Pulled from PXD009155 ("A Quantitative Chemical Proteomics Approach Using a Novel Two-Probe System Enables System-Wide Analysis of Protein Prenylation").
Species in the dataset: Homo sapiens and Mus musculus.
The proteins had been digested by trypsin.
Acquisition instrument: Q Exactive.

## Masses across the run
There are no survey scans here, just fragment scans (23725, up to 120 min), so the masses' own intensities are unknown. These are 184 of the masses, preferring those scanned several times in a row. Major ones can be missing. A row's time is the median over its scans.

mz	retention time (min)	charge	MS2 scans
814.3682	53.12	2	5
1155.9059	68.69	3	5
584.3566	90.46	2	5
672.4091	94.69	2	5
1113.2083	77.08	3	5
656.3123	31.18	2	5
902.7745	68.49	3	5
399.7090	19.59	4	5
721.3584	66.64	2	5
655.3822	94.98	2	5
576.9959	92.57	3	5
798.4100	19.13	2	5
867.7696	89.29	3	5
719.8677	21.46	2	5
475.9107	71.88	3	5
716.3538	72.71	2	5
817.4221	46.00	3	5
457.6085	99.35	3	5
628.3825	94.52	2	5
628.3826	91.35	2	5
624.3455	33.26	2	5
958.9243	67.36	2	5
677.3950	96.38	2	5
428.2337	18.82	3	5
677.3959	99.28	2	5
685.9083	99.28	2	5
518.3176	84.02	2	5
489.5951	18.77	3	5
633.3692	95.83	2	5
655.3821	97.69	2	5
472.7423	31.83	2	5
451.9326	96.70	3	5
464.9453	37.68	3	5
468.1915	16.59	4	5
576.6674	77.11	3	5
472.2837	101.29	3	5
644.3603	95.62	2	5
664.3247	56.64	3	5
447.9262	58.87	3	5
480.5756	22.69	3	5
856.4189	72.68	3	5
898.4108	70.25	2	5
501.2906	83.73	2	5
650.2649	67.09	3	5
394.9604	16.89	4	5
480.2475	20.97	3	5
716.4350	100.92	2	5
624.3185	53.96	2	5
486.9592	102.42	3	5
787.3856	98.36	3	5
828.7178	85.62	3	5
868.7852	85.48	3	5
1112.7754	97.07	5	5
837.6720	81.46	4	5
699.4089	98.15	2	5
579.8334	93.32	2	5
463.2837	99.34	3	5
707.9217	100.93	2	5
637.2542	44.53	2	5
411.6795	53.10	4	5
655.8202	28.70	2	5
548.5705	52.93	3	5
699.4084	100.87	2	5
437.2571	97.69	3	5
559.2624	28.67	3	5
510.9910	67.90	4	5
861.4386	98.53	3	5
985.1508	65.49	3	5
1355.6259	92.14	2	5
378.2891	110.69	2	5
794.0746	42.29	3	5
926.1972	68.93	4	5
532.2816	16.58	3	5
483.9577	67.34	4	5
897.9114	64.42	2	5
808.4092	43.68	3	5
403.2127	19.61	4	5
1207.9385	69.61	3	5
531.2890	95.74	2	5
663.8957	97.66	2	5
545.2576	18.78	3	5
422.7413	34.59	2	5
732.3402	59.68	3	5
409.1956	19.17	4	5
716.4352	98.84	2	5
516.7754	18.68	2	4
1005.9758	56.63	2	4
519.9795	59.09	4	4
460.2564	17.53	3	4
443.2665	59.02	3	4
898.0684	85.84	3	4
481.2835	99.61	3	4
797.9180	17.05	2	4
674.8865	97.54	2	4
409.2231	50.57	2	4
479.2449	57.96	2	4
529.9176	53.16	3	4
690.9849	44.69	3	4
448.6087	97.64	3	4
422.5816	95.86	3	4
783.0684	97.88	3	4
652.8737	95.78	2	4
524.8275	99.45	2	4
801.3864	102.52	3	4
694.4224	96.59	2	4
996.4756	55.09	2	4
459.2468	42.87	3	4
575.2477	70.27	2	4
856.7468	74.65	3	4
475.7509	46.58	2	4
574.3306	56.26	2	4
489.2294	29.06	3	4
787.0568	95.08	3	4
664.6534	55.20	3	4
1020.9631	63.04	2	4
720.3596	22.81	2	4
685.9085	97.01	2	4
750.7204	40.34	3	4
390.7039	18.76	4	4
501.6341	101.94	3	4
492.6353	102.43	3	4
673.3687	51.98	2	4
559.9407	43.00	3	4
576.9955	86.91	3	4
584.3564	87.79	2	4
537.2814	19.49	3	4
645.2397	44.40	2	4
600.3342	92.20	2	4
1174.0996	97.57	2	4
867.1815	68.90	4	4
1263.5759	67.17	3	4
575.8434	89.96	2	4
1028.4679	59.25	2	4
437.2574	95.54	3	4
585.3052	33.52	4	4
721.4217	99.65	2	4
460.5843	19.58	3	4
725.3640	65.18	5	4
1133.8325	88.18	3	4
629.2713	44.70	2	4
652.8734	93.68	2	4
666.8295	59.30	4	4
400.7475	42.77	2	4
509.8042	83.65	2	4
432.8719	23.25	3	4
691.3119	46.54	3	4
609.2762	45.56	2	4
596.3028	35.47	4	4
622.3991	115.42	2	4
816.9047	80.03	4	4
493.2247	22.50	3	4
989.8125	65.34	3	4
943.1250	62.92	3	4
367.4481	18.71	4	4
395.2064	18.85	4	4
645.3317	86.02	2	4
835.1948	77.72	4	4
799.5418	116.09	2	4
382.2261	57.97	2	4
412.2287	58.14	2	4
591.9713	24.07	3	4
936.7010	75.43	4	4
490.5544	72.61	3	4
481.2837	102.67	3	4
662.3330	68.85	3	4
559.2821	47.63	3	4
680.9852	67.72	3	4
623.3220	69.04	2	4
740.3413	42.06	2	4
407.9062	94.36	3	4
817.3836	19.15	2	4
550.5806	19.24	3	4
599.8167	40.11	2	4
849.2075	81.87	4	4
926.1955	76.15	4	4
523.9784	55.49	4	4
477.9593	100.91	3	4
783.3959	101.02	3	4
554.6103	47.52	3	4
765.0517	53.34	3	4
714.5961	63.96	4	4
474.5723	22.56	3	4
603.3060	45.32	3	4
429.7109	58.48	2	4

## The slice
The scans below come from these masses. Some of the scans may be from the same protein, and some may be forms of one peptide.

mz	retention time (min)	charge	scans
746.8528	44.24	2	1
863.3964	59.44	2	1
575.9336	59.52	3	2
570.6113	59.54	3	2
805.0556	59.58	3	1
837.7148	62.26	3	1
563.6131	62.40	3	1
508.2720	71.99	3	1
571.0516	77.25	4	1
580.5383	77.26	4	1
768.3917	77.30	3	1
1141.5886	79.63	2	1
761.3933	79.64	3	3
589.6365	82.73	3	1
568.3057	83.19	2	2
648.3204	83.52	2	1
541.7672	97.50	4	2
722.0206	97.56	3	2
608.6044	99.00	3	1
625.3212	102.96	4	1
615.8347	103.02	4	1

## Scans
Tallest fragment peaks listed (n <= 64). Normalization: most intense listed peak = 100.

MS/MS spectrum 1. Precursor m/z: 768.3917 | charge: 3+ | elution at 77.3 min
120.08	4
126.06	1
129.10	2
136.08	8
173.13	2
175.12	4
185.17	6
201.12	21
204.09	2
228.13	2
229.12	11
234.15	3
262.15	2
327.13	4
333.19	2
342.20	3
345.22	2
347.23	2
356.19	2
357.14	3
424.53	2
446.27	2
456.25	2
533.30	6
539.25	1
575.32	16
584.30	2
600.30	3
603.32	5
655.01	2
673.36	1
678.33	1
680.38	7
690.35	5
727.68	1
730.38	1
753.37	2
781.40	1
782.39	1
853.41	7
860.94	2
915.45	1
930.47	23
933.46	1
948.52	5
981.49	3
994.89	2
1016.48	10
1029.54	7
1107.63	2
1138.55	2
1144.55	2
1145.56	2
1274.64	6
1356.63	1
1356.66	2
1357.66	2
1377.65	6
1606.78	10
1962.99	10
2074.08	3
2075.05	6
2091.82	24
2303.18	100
Assigned peaks: none made
Top hit: not identified

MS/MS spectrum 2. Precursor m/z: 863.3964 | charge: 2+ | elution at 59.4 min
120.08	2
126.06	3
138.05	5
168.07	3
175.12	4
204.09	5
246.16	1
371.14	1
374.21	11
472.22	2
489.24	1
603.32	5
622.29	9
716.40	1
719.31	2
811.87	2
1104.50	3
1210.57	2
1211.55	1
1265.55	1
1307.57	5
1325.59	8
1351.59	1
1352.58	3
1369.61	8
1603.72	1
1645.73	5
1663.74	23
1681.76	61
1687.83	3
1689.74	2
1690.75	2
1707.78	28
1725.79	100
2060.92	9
Assigned peaks: 175.12: y(1); 246.16: y(2); 374.21: y(3); 489.24: y(4); 719.31: b(7); 1352.58: b(13); 472.22: y(4)-NH3; 1104.50: y(10)-NH3; 1725.79: parent; 120.08: imm(F)
Top hit: GGLEPINFQTAADQAR + a calcium ion in place of two protons (+37.947 Da) (site open)
Assignment confidence: toss-up

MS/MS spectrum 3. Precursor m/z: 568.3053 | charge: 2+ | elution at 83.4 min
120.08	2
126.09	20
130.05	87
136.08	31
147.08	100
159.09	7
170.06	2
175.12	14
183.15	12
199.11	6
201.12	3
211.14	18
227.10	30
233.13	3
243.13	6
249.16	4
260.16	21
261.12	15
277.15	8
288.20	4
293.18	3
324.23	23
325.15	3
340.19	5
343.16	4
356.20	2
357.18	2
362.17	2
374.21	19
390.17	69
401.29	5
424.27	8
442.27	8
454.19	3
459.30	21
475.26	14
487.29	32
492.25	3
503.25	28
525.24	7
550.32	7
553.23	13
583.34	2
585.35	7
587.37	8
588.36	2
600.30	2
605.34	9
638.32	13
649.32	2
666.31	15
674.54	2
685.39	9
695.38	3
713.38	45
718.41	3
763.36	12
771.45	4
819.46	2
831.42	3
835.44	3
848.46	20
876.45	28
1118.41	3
Assigned peaks: 147.08: y(1); 260.16: y(2); 649.32: y(5); 261.12: b(2); 374.21: b(3); 487.29: b(4); 713.38: b(6); 876.45: b(7); 130.05: y(1)-NH3; 243.13: y(2)-NH3; 356.20: b(3)-H2O; 695.38: b(6)-H2O; 233.13: a(2); 459.30: a(4); 685.39: a(6); 848.46: a(7); 183.15: int. PI-CO; 199.11: int. PE-CO; 211.14: int. PI; 227.10: int. PE; 249.16: int. YL-CO; 277.15: int. YL; 324.23: int. PIL; 340.19: int. LPE; 390.17: int. PEY; 503.25: int. LPEY; 136.08: imm(Y)
Top hit: YPILPEYLQ
Assignment confidence: near certain

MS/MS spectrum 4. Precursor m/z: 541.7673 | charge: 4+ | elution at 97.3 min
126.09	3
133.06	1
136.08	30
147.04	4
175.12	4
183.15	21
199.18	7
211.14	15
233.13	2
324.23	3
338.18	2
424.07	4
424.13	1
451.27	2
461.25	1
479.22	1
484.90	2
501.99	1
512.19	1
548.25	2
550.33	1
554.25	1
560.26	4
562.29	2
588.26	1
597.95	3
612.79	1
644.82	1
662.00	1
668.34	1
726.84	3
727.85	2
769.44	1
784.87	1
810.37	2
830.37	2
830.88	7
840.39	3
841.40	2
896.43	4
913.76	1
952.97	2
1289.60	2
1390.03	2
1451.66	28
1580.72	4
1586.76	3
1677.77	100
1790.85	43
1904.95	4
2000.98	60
Assigned peaks: none made
Top hit: no confident match

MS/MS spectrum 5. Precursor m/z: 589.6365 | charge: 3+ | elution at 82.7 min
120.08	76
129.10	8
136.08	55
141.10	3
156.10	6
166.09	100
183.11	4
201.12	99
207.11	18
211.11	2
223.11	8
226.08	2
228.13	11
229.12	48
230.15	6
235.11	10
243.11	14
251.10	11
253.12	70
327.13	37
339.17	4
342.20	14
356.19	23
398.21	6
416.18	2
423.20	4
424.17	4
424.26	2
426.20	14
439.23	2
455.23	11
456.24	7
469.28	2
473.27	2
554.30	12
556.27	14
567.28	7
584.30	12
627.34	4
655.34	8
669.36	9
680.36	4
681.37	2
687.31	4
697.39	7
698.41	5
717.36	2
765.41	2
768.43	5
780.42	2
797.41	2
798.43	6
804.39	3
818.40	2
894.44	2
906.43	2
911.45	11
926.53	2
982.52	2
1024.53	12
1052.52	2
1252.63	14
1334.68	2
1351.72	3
Assigned peaks: 166.09: y(1); 253.12: y(2); 416.18: y(3); 229.12: b(2); 342.20: b(3); 584.30: b(5); 697.39: b(6); 798.43: b(7); 926.53: b(8); 1351.72: b(12); 235.11: y(2)-H2O; 211.11: b(2)-H2O; 567.28: b(5)-NH3; 680.36: b(6)-NH3; 1334.68: b(12)-NH3; 201.12: a(2); 223.11: int. YS-CO; 228.13: int. LN; 230.15: int. TK; 243.11: int. NQ; 251.10: int. YS; 327.13: int. PND; 356.19: int. LNQ; 426.20: int. PNDV; 455.23: int. KPND; 469.28: int. ILNQ; 136.08: imm(Y)
Top hit: DILNQITKPNDVYSF
Assignment confidence: near certain

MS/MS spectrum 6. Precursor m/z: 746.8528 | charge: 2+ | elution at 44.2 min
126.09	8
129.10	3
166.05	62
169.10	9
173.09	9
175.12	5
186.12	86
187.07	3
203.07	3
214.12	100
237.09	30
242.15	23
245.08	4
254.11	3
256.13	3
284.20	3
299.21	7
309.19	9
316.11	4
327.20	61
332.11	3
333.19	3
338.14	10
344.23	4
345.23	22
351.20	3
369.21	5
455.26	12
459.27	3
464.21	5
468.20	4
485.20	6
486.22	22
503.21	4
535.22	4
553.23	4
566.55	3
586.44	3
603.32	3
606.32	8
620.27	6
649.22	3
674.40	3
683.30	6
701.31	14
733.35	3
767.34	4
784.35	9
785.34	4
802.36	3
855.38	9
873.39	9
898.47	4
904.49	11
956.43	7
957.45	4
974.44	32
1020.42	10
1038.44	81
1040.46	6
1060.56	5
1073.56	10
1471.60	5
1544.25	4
Assigned peaks: 166.05: y(1); 237.09: y(2); 338.14: y(3); 553.23: y(5); 1038.44: y(10); 214.12: b(2); 327.20: b(3); 455.26: b(4); 173.09: y(2)-CH4SO; 535.22: y(5)-H2O; 974.44: y(10)-CH4SO; 1020.42: y(10)-H2O; 309.19: b(3)-H2O; 186.12: a(2); 299.21: a(3); 203.07: int. DS; 242.15: int. LQ; 486.22: int. PSSVD
Top hit: NVLQPSSVDSQTAM[+15.9949]
Assignment confidence: near certain

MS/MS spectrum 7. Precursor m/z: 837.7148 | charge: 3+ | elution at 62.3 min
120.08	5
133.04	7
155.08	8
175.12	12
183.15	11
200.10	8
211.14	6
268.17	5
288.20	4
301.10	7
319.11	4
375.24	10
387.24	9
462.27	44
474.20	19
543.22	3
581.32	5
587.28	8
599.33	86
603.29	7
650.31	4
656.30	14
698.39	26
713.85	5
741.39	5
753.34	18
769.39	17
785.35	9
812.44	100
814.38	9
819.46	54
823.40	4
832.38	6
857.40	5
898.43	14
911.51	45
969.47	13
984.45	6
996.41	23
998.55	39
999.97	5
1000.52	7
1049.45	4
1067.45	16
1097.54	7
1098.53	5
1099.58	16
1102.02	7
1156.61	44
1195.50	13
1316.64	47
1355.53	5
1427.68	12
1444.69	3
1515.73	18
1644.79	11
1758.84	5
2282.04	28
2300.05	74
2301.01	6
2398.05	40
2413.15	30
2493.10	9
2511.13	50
Assigned peaks: 175.12: y(1); 288.20: y(2); 375.24: y(3); 462.27: y(4); 599.33: y(5); 698.39: y(6); 812.44: y(7); 911.51: y(8); 998.55: y(9); 1099.58: y(10); 1156.61: y(11); 1316.64: y(12); 1444.69: y(13); 1515.73: y(14); 1644.79: y(15); 2301.01: y(21); 2398.05: y(22); 211.14: b(2); 268.17: b(3); 587.28: b(6); 996.41: b(9); 1067.45: b(10); 1195.50: b(11); 1355.53: b(12); 581.32: y(5)-H2O; 650.31: y(12)-NH3(2+); 1427.68: y(13)-NH3; 713.85: y(13)-H2O(2+); 814.38: y(15)-NH3(2+); 999.97: y(19)-H3PO4(2+); 1102.02: y(21)-H3PO4(2+); 2300.05: y(22)-H3PO4; 656.30: b(7)-H3PO4; 769.39: b(8)-H3PO4; 898.43: b(9)-H3PO4; 969.47: b(10)-H3PO4; 1097.54: b(11)-H3PO4; 183.15: a(2); 2511.13: parent; 155.08: int. PG; 200.10: int. AQ; 301.10: int. C[+57.0215]GT-H2O; 319.11: int. C[+57.0215]GT; 474.20: int. PGFGD; 120.08: imm(F); 133.04: imm(C(cam))
Top hit: LPGFGDS[+79.9663]IEAQC[+57.0215]GTSVNVHSSLR
Assignment confidence: near certain

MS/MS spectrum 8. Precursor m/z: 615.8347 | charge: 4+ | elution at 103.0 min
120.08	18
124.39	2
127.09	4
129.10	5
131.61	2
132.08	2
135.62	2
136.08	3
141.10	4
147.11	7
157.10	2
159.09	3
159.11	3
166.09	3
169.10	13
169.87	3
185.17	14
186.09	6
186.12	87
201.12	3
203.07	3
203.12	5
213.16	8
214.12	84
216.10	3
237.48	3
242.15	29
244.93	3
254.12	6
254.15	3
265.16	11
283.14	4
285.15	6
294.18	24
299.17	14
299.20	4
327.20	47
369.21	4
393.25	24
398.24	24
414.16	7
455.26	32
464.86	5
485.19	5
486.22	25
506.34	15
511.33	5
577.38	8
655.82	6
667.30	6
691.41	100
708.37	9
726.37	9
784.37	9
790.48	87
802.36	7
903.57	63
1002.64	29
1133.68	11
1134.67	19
Compared with scan 6, this peptide measures about 967.62 Da heavier. Recurring here: that scan's b(2), b(3) and b(4). Moved by the same mass: scan 6's y(1) to 1133.68 (y(10) here).
Assigned peaks: 147.11: y(1); 294.18: y(2); 393.25: y(3); 506.34: y(4); 577.38: y(5); 691.41: y(6); 790.48: y(7); 903.57: y(8); 1002.64: y(9); 1133.68: y(10); 214.12: b(2); 327.20: b(3); 455.26: b(4); 726.37: b(7); 129.10: y(1)-H2O; 708.37: b(7)-H2O; 186.12: a(2); 299.20: a(3); 185.17: int. VL-CO; 186.09: int. NA; 203.07: int. DS; 213.16: int. VL; 216.10: int. SQ; 242.15: int. LQ; 285.15: int. VNA; 299.17: int. NAI; 398.24: int. LVNA; 486.22: int. PSSVD; 120.08: imm(F)
Top hit: NVLQPSSVDSQTAMVLVNAIVFK
Assignment confidence: near certain

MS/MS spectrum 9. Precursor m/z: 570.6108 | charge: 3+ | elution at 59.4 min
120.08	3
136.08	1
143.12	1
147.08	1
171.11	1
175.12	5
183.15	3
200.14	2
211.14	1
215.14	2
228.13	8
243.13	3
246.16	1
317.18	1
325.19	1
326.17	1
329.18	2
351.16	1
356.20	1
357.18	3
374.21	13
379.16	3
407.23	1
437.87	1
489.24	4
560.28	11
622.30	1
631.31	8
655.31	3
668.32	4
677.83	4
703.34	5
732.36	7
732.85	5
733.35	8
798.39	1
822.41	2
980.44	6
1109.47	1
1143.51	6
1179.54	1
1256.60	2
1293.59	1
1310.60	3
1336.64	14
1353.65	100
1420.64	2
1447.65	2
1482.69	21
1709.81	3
Assigned peaks: none made
Top hit: none found

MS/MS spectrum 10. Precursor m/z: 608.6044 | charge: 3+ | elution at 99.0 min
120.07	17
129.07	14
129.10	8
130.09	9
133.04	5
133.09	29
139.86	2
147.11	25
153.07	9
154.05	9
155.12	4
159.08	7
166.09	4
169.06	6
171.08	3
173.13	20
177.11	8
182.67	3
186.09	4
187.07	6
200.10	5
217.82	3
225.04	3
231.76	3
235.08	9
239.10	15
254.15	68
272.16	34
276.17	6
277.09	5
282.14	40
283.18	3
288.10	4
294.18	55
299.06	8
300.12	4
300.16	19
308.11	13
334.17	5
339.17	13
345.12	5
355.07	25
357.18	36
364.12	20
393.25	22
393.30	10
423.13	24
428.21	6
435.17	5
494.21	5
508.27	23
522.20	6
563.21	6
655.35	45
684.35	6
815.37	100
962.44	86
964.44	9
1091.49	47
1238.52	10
Assigned peaks: 147.11: y(1); 294.18: y(2); 393.25: y(3); 508.27: y(4); 655.35: y(5); 815.37: y(6); 962.44: y(7); 1091.49: y(8); 1238.52: y(9); 187.07: b(2); 300.16: b(3); 357.18: b(4); 428.21: b(5); 129.10: y(1)-H2O; 130.09: y(1)-NH3; 276.17: y(2)-H2O; 169.06: b(2)-H2O; 282.14: b(3)-H2O; 339.17: b(4)-H2O; 159.08: a(2); 272.16: a(3); 129.07: int. GA; 200.10: int. GAA; 235.08: int. SM[+15.9949]; 277.09: int. M[+15.9949]E; 308.11: int. FC[+57.0215]; 364.12: int. SM[+15.9949]E; 423.13: int. C[+57.0215]FD; 522.20: int. C[+57.0215]FDV; 133.04: imm(C(cam))
Top hit: [+42.0106]-GSIGAASM[+15.9949]EFC[+57.0215]FDVFK
Assignment confidence: near certain

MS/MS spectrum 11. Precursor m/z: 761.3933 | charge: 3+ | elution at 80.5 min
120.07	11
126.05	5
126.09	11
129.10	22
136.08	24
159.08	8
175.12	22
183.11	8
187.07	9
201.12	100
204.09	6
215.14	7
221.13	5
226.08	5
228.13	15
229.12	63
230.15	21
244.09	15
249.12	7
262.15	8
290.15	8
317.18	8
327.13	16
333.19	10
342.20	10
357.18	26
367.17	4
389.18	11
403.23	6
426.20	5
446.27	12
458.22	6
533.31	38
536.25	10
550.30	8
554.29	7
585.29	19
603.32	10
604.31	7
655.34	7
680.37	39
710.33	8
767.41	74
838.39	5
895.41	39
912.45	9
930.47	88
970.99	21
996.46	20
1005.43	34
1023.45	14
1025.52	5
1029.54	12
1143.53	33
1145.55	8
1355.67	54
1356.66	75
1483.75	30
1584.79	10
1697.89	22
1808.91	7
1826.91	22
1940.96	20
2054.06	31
Assigned peaks: 175.12: y(1); 262.15: y(2); 333.19: y(3); 446.27: y(4); 533.31: y(5); 680.37: y(6); 767.41: y(7); 930.47: y(8); 1029.54: y(9); 1355.67: y(12); 1483.75: y(13); 1584.79: y(14); 1697.89: y(15); 1940.96: y(17); 970.99: y(17)(2+); 2054.06: y(18); 229.12: b(2); 342.20: b(3); 585.29: b(5); 1808.91: y(16)-NH3; 201.12: a(2); 159.08: int. AS; 215.14: int. IT; 230.15: int. TK; 244.09: int. N[+0.9840]Q; 327.13: int. PND; 357.18: int. LN[+0.9840]Q; 426.20: int. PNDV; 458.22: int. N[+0.9840]QIT; 136.08: imm(Y)
Top hit: DILN[+0.9840]QITKPNDVYSFSLASR
Assignment confidence: likely
Next best: DILNQ[+0.9840]ITKPNDVYSFSLASR [long shot]
Too few site-determining ions to place the modification firmly.

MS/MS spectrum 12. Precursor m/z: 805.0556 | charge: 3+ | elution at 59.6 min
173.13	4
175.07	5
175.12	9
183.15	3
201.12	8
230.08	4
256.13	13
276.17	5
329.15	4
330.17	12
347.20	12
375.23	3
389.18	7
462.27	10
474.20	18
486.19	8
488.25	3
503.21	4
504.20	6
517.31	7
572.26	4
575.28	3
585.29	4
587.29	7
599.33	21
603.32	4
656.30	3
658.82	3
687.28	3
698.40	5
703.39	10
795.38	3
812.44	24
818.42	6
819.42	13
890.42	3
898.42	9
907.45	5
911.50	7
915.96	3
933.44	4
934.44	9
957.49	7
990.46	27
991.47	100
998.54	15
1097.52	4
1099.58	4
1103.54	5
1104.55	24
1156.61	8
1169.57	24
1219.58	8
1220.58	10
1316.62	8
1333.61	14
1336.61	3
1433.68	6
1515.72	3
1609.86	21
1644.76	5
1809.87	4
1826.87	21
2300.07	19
Relative to scan 7, this peptide measures about 97.98 Da lighter. Recurring here: scan 7's y(7), y(8), y(9), y(10), y(11), y(12), y(14) and y(15). Shifted by that mass: that scan's b(9) to 898.42, b(11) to 1097.52, y(22) to 2300.07.
Assigned peaks: 175.12: y(1); 375.23: y(3); 462.27: y(4); 599.33: y(5); 698.40: y(6); 812.44: y(7); 911.50: y(8); 998.54: y(9); 1099.58: y(10); 1156.61: y(11); 1316.62: y(12); 658.82: y(12)(2+); 1515.72: y(14); 1644.76: y(15); 1826.87: y(17); 2300.07: y(22); 587.29: b(6); 656.30: b(7); 898.42: b(9); 1097.52: b(11); 1809.87: y(17)-NH3; 991.47: y(19)-NH3(2+); 183.15: a(2); 173.13: int. SL-CO; 175.07: int. SS; 201.12: int. SL; 329.15: int. EAQ; 474.20: int. PGFGD
Top hit: LPGFGDS[-18.0106]IEAQC[+57.0215]GTSVNVHSSLR
Assignment confidence: likely
Next best: LPGFGD[-18.0106]SIEAQC[+57.0215]GTSVNVHSSLR [long shot]; LPGFGDSIE[-18.0106]AQC[+57.0215]GTSVNVHSSLR [long shot]
Too few site-determining ions to place the modification firmly.

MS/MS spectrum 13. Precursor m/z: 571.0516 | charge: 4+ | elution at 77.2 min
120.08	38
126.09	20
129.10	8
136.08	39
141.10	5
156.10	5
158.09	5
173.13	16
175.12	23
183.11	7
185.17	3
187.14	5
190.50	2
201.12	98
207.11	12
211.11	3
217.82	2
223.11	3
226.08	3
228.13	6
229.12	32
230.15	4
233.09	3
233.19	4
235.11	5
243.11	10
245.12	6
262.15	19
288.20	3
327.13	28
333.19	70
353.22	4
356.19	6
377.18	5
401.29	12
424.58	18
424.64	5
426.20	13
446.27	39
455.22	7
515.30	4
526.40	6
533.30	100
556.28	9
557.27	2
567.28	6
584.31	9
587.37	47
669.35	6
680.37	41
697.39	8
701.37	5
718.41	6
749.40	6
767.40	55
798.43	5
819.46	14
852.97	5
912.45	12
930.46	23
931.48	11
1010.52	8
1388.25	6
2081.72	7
Compared with scan 5, the neutral mass is about 514.29 Da heavier. Recurring here: that scan's b(2), b(5), b(6) and b(7). Moved by the same mass: that scan's y(1) to 680.37 (y(6) here), y(2) to 767.40 (y(7) here), y(3) to 930.46 (y(8) here).
Assigned peaks: 175.12: y(1); 262.15: y(2); 333.19: y(3); 446.27: y(4); 533.30: y(5); 680.37: y(6); 767.40: y(7); 930.46: y(8); 229.12: b(2); 584.31: b(5); 697.39: b(6); 798.43: b(7); 1010.52: b(18)(2+); 158.09: y(1)-NH3; 245.12: y(2)-NH3; 749.40: y(7)-H2O; 912.45: y(8)-H2O; 211.11: b(2)-H2O; 567.28: b(5)-NH3; 201.12: a(2); 207.11: int. SF-CO; 228.13: int. LN; 230.15: int. TK; 235.11: int. SF; 243.11: int. NQ; 327.13: int. PND; 356.19: int. LNQ; 426.20: int. PNDV; 455.22: int. KPND; 136.08: imm(Y)
Top hit: DILNQITKPNDVYSFSLASR
Assignment confidence: near certain

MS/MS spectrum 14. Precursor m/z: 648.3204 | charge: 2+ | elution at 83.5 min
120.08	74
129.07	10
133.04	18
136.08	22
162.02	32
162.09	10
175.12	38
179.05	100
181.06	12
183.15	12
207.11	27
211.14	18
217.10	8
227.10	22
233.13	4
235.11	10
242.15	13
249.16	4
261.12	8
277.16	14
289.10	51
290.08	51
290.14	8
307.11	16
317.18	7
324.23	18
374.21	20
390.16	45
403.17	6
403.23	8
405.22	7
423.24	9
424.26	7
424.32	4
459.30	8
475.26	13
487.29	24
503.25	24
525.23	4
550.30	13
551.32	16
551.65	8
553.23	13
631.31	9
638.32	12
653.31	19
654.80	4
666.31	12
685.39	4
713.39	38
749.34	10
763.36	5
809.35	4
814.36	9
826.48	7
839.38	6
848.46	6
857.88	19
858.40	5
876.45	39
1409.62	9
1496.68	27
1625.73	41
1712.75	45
Against scan 3, the neutral mass is about 160.03 Da heavier. The peaks in common include scan 3's b(2), b(3), b(4), b(6) and b(7). Shifted by that mass: scan 3's y(1) to 307.11 (y(2) here), y(5) to 809.35 (y(6) here).
Assigned peaks: 179.05: y(1); 307.11: y(2); 809.35: y(6); 261.12: b(2); 374.21: b(3); 487.29: b(4); 713.39: b(6); 876.45: b(7); 289.10: y(2)-H2O; 290.08: y(2)-NH3; 403.17: y(3)-NH3; 233.13: a(2); 459.30: a(4); 848.46: a(7); 324.23: int. PIL; 390.16: int. PEY; 405.22: int. YLQ; 503.25: int. LPEY; 631.31: int. PEYLQ; 133.04: imm(C(cam)); 136.08: imm(Y)
Top hit: YPILPEYLQC[+57.0215]
Assignment confidence: near certain

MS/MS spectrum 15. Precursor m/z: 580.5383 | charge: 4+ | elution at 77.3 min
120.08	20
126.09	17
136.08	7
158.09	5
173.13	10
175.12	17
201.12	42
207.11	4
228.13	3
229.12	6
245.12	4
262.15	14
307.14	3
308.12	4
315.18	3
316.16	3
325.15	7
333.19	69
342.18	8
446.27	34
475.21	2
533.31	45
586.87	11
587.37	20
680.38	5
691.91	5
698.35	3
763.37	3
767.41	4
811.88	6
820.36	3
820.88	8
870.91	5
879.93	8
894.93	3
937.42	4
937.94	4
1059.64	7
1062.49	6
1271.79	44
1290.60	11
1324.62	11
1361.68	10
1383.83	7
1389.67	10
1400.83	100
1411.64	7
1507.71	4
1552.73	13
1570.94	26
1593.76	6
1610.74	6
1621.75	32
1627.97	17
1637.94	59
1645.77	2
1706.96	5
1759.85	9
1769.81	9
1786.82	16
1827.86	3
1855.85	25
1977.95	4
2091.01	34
Against scan 13, the neutral mass is about 37.95 Da heavier. The peaks in common include that scan's b(2), y(1), y(2), y(3), y(4), y(5), y(6) and y(7).
Assigned peaks: 175.12: y(1); 262.15: y(2); 333.19: y(3); 446.27: y(4); 533.31: y(5); 680.38: y(6); 767.41: y(7); 811.88: y(14)(2+); 1977.95: y(17); 2091.01: y(18); 229.12: b(2); 1290.60: b(11); 1389.67: b(12); 1552.73: b(13); 1786.82: b(15); 158.09: y(1)-NH3; 245.12: y(2)-NH3; 315.18: y(3)-H2O; 316.16: y(3)-NH3; 1621.75: b(14)-H2O; 1769.81: b(15)-NH3; 1855.85: b(16)-H2O; 201.12: a(2); 1361.68: a(12); 228.13: int. LN; 136.08: imm(Y)
Top hit: DILNQITKPNDVYSFSLASR with a calcium ion in place of two protons (+37.947 Da) (unlocalised)
Assignment confidence: very likely

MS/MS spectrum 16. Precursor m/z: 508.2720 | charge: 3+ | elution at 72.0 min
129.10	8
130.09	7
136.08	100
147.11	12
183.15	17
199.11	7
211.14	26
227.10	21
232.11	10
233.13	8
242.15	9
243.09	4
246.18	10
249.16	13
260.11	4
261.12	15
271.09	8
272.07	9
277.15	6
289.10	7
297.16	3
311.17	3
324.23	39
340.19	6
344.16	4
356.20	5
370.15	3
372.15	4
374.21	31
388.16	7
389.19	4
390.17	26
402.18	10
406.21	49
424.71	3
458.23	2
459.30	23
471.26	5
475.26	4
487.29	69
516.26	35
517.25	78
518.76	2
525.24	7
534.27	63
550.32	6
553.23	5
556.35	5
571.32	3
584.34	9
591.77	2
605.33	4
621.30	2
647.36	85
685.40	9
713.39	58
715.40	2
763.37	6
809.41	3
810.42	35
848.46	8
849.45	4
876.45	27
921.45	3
Against scan 14, the neutral mass is about 227.17 Da heavier. The peaks in common include scan 14's b(2), b(3), b(4), b(6) and b(7). Shifted by that mass: that scan's y(1) to 406.21 (y(3) here), y(2) to 534.27 (y(4) here).
Assigned peaks: 147.11: y(1); 246.18: y(2); 406.21: y(3); 534.27: y(4); 647.36: y(5); 810.42: y(6); 518.76: y(8)(2+); 261.12: b(2); 374.21: b(3); 487.29: b(4); 584.34: b(5); 713.39: b(6); 876.45: b(7); 129.10: y(1)-H2O; 130.09: y(1)-NH3; 389.19: y(3)-NH3; 516.26: y(4)-H2O; 517.25: y(4)-NH3; 921.45: y(7)-H2O; 356.20: b(3)-H2O; 233.13: a(2); 459.30: a(4); 556.35: a(5); 685.40: a(6); 848.46: a(7); 183.15: int. PI-CO; 199.11: int. PE-CO; 211.14: int. PI; 227.10: int. PE; 232.11: int. C[+57.0215]V-CO; 242.15: int. LQ; 249.16: int. YL-CO; 260.11: int. C[+57.0215]V; 277.15: int. YL; 289.10: int. QC[+57.0215]; 324.23: int. PIL; 340.19: int. LPE; 372.15: int. PEY-H2O; 390.17: int. PEY; 402.18: int. LQC[+57.0215]; 550.32: int. PILPE; 136.08: imm(Y)
Top hit: YPILPEYLQC[+57.0215]VK
Assignment confidence: near certain

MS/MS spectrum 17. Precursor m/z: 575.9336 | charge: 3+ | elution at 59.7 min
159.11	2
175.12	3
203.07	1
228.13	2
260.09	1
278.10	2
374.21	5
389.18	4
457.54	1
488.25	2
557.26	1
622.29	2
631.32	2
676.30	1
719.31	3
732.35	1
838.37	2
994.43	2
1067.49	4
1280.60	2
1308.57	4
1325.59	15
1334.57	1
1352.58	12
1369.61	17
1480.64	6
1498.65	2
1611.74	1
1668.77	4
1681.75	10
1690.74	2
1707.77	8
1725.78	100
Assigned peaks: 175.12: y(1); 374.21: y(3); 631.32: y(6); 1498.65: y(13); 1611.74: y(14); 1668.77: y(15); 228.13: b(3); 994.43: b(9); 1352.58: b(13); 1480.64: b(14); 1334.57: b(13)-H2O; 1725.78: parent
Top hit: GGLEPINFQTAADQAR and a calcium ion in place of two protons (+37.947 Da), position not fixed by the fragments
Assignment confidence: very likely

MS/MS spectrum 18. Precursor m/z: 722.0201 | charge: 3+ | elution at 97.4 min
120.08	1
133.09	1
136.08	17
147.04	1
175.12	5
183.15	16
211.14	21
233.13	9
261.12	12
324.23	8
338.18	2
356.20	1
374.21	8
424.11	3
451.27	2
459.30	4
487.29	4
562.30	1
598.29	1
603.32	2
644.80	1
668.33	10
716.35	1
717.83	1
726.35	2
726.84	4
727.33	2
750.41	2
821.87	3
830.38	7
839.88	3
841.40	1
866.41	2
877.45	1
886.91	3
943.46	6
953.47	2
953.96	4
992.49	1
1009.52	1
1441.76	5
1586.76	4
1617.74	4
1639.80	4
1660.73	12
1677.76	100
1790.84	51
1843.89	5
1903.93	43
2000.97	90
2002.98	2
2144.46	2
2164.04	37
Compared with scan 16, this peptide measures about 641.24 Da heavier. Recurring here: scan 16's b(2), b(3) and b(4).
Assigned peaks: 175.12: y(1); 338.18: y(2); 451.27: y(3); 726.35: y(10)(2+); 1677.76: y(12); 1790.84: y(13); 1903.93: y(14); 2000.97: y(15); 261.12: b(2); 374.21: b(3); 487.29: b(4); 562.30: y(4)-H2O; 717.83: y(10)-NH3(2+); 1660.73: y(12)-NH3; 830.38: y(12)-H2O(2+); 886.91: y(13)-H2O(2+); 943.46: y(14)-H2O(2+); 992.49: y(15)-NH3(2+); 356.20: b(3)-H2O; 233.13: a(2); 459.30: a(4); 716.35: parent-NH3(3+); 2164.04: parent; 183.15: int. PI-CO; 211.14: int. PI; 324.23: int. PIL; 136.08: imm(Y)
Top hit: YPILPEY[+79.9663]LQC[+57.0215]VKELYR
Assignment confidence: very likely

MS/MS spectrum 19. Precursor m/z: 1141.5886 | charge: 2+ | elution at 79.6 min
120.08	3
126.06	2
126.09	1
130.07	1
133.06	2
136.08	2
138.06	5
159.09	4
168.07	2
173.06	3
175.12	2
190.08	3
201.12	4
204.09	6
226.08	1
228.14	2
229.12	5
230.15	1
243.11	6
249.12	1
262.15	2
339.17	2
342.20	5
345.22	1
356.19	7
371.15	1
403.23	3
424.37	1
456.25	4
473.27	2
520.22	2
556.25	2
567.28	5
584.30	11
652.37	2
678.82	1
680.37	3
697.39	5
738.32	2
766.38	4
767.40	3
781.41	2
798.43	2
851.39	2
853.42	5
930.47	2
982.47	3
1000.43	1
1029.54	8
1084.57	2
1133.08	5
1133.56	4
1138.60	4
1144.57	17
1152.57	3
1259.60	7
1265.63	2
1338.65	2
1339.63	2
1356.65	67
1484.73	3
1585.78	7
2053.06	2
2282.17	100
Compared with scan 13, this peptide measures about 0.99 Da heavier. The peaks in common include scan 13's b(5), b(6), b(7), y(1), y(2), y(6), y(7) and y(8).
Assigned peaks: 175.12: y(1); 262.15: y(2); 680.37: y(6); 767.40: y(7); 930.47: y(8); 1029.54: y(9); 1144.57: y(10); 1259.60: y(11); 1356.65: y(12); 678.82: y(12)(2+); 1484.73: y(13); 1585.78: y(14); 229.12: b(2); 342.20: b(3); 456.25: b(4); 584.30: b(5); 697.39: b(6); 798.43: b(7); 1138.60: b(10); 1338.65: y(12)-H2O; 1339.63: y(12)-NH3; 567.28: b(5)-NH3; 781.41: b(7)-NH3; 201.12: a(2); 1133.08: parent-NH3(2+); 2282.17: parent; 228.14: int. LN; 230.15: int. TK; 243.11: int. NQ; 356.19: int. LNQ; 120.08: imm(F); 136.08: imm(Y)
Top hit: DILNQITKPN[+0.9840]DVYSFSLASR
Assignment confidence: near certain

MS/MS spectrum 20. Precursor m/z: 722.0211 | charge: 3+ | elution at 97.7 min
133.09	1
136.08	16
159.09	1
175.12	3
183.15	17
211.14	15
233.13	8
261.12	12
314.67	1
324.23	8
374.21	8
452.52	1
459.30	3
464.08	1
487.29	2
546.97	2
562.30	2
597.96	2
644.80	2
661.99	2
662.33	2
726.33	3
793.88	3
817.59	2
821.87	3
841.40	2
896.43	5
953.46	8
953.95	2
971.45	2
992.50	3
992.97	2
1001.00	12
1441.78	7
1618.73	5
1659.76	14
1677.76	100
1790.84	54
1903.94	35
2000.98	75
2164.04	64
Assigned peaks: 175.12: y(1); 726.33: y(10)(2+); 1677.76: y(12); 1790.84: y(13); 1903.94: y(14); 2000.98: y(15); 1001.00: y(15)(2+); 261.12: b(2); 374.21: b(3); 487.29: b(4); 562.30: y(4)-H2O; 1659.76: y(12)-H2O; 992.50: y(15)-NH3(2+); 233.13: a(2); 459.30: a(4); 2164.04: parent; 183.15: int. PI-CO; 211.14: int. PI; 324.23: int. PIL; 136.08: imm(Y)
Top hit: YPILPEY[+79.9663]LQC[+57.0215]VKELYR
Assignment confidence: toss-up
Next best: YPILPEYLQC[+57.0215]VKELY[+79.9663]R [long shot]
Too few site-determining ions to place the modification firmly.

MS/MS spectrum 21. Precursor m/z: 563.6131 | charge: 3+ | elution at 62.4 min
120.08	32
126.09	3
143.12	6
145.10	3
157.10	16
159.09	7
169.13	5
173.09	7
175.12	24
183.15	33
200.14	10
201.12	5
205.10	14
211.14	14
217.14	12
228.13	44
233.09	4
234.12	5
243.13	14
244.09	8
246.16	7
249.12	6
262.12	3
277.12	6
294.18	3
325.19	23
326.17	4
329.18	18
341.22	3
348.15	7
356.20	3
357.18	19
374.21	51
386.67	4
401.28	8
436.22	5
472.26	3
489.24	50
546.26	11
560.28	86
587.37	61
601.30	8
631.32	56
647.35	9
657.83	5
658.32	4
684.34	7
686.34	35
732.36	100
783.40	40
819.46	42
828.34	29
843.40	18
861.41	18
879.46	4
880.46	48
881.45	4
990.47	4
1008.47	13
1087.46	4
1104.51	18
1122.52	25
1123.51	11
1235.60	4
Against scan 17, this peptide measures about 36.96 Da lighter. Shared peaks include scan 17's b(3), y(1), y(3) and y(6).
Assigned peaks: 175.12: y(1); 246.16: y(2); 374.21: y(3); 489.24: y(4); 560.28: y(5); 631.32: y(6); 732.36: y(7); 861.41: y(8); 1008.47: y(9); 1122.52: y(10); 1235.60: y(11); 228.13: b(3); 357.18: b(4); 356.20: y(3)-H2O; 843.40: y(8)-H2O; 990.47: y(9)-H2O; 1104.51: y(10)-H2O; 657.83: y(12)-H2O(2+); 658.32: y(12)-NH3(2+); 436.22: b(5)-H2O; 200.14: a(3); 329.18: a(4); 145.10: int. TA-CO; 173.09: int. TA; 183.15: int. PI-CO; 211.14: int. PI; 234.12: int. NF-CO; 243.13: int. LE; 244.09: int. DQ; 249.12: int. FQ[+0.9840]-CO; 262.12: int. NF; 277.12: int. FQ[+0.9840]; 325.19: int. PIN; 601.30: int. PINFQ[+0.9840]
Top hit: GGLEPINFQ[+0.9840]TAADQAR
Assignment confidence: very likely

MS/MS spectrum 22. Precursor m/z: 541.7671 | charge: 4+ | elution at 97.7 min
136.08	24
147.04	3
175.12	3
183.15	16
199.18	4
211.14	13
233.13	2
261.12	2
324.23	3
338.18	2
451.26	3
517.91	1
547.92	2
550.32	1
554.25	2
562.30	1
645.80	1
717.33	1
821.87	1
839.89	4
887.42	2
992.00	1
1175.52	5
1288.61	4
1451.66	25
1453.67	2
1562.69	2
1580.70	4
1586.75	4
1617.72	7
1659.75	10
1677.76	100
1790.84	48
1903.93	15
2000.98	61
Assigned peaks: none made
Top hit: no reliable match

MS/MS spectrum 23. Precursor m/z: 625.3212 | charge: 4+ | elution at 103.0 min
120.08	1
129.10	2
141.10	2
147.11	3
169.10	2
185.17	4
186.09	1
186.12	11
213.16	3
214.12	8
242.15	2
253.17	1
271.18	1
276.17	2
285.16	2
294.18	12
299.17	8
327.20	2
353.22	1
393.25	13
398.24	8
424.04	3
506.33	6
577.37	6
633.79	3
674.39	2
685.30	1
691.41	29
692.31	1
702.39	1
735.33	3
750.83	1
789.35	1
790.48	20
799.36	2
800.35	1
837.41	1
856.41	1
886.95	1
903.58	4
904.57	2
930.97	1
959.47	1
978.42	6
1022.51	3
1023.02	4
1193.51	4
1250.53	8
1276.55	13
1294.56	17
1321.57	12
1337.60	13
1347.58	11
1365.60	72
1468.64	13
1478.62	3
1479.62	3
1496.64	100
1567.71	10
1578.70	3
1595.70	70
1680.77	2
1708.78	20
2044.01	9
Relative to scan 8, this peptide measures about 37.95 Da heavier. The peaks in common include that scan's b(3), y(1), y(2), y(3), y(4), y(5), y(6) and y(7).
Assigned peaks: 147.11: y(1); 294.18: y(2); 393.25: y(3); 506.33: y(4); 577.37: y(5); 691.41: y(6); 790.48: y(7); 886.95: y(16)(2+); 2044.01: y(19); 1022.51: y(19)(2+); 214.12: b(2); 327.20: b(3); 978.42: b(9); 1193.51: b(11); 1294.56: b(12); 1365.60: b(13); 1496.64: b(14); 1595.70: b(15); 1708.78: b(16); 129.10: y(1)-H2O; 276.17: y(2)-H2O; 674.39: y(6)-NH3; 1276.55: b(12)-H2O; 1347.58: b(13)-H2O; 1478.62: b(14)-H2O; 186.12: a(2); 1337.60: a(13); 1468.64: a(14); 1567.71: a(15); 185.17: int. VL-CO; 186.09: int. NA; 213.16: int. VL; 242.15: int. LQ; 285.16: int. VNA; 299.17: int. NAI; 398.24: int. LVNA; 120.08: imm(F); 1479.62: b(14)-H2O isotope
Top hit: NVLQPSSVDSQTAMVLVNAIVFK, carrying a calcium ion in place of two protons (+37.947 Da) at an undetermined site
Assignment confidence: very likely

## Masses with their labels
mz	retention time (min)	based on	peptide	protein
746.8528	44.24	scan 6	NVLQPSSVDSQTAM[+15.9949]	SERPINB14 of Gallus gallus, a contaminant
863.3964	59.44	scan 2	GGLEPINFQTAADQAR with a calcium ion in place of two protons (+37.947 Da) (unlocalised) (only a guess)	SERPINB14 of Gallus gallus, a contaminant, if the peptide is right
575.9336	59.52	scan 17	GGLEPINFQTAADQAR plus a calcium ion in place of two protons (+37.947 Da), site not determined	SERPINB14 of Gallus gallus, a contaminant
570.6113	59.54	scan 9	not assigned	-
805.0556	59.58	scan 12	LPGFGDS[-18.0106]IEAQC[+57.0215]GTSVNVHSSLR (site uncertain)	SERPINB14 of Gallus gallus, a contaminant
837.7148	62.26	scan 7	LPGFGDS[+79.9663]IEAQC[+57.0215]GTSVNVHSSLR	SERPINB14 of Gallus gallus, a contaminant
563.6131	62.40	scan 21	GGLEPINFQ[+0.9840]TAADQAR	SERPINB14 of Gallus gallus, a contaminant
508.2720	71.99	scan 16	YPILPEYLQC[+57.0215]VK	SERPINB14 of Gallus gallus, a contaminant
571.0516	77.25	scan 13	DILNQITKPNDVYSFSLASR	SERPINB14 of Gallus gallus, a contaminant
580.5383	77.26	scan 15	DILNQITKPNDVYSFSLASR + a calcium ion in place of two protons (+37.947 Da) (site open)	SERPINB14 of Gallus gallus, a contaminant
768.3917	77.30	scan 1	not assigned	-
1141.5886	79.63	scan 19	DILNQITKPN[+0.9840]DVYSFSLASR	SERPINB14 of Gallus gallus, a contaminant
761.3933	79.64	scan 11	DILN[+0.9840]QITKPNDVYSFSLASR (site uncertain)	SERPINB14 of Gallus gallus, a contaminant
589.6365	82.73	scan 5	DILNQITKPNDVYSF	SERPINB14 of Gallus gallus, a contaminant
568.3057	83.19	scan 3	YPILPEYLQ	SERPINB14 of Gallus gallus, a contaminant
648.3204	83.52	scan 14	YPILPEYLQC[+57.0215]	SERPINB14 of Gallus gallus, a contaminant
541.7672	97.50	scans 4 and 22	not assigned	-
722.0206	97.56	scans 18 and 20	YPILPEY[+79.9663]LQC[+57.0215]VKELYR	SERPINB14 of Gallus gallus, a contaminant
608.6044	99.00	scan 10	[+42.0106]-GSIGAASM[+15.9949]EFC[+57.0215]FDVFK	SERPINB14 of Gallus gallus, a contaminant
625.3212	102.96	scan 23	NVLQPSSVDSQTAMVLVNAIVFK plus a calcium ion in place of two protons (+37.947 Da), site not determined	SERPINB14 of Gallus gallus, a contaminant
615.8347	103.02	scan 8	NVLQPSSVDSQTAMVLVNAIVFK	SERPINB14 of Gallus gallus, a contaminant

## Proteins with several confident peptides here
- Scans 3, 5, 6, 7, 8, 10, 11, 12, 13, 14, 15, 16, 17, 18, 19, 21 and 23: 11 peptides of Ovalbumin (SERPINB14, P01012, Gallus gallus), a common contaminant. These scans cover residues 2-17, 63-105, 112-143 and 160-182 of its 386 residues. Scans 2 and 20 may belong here too.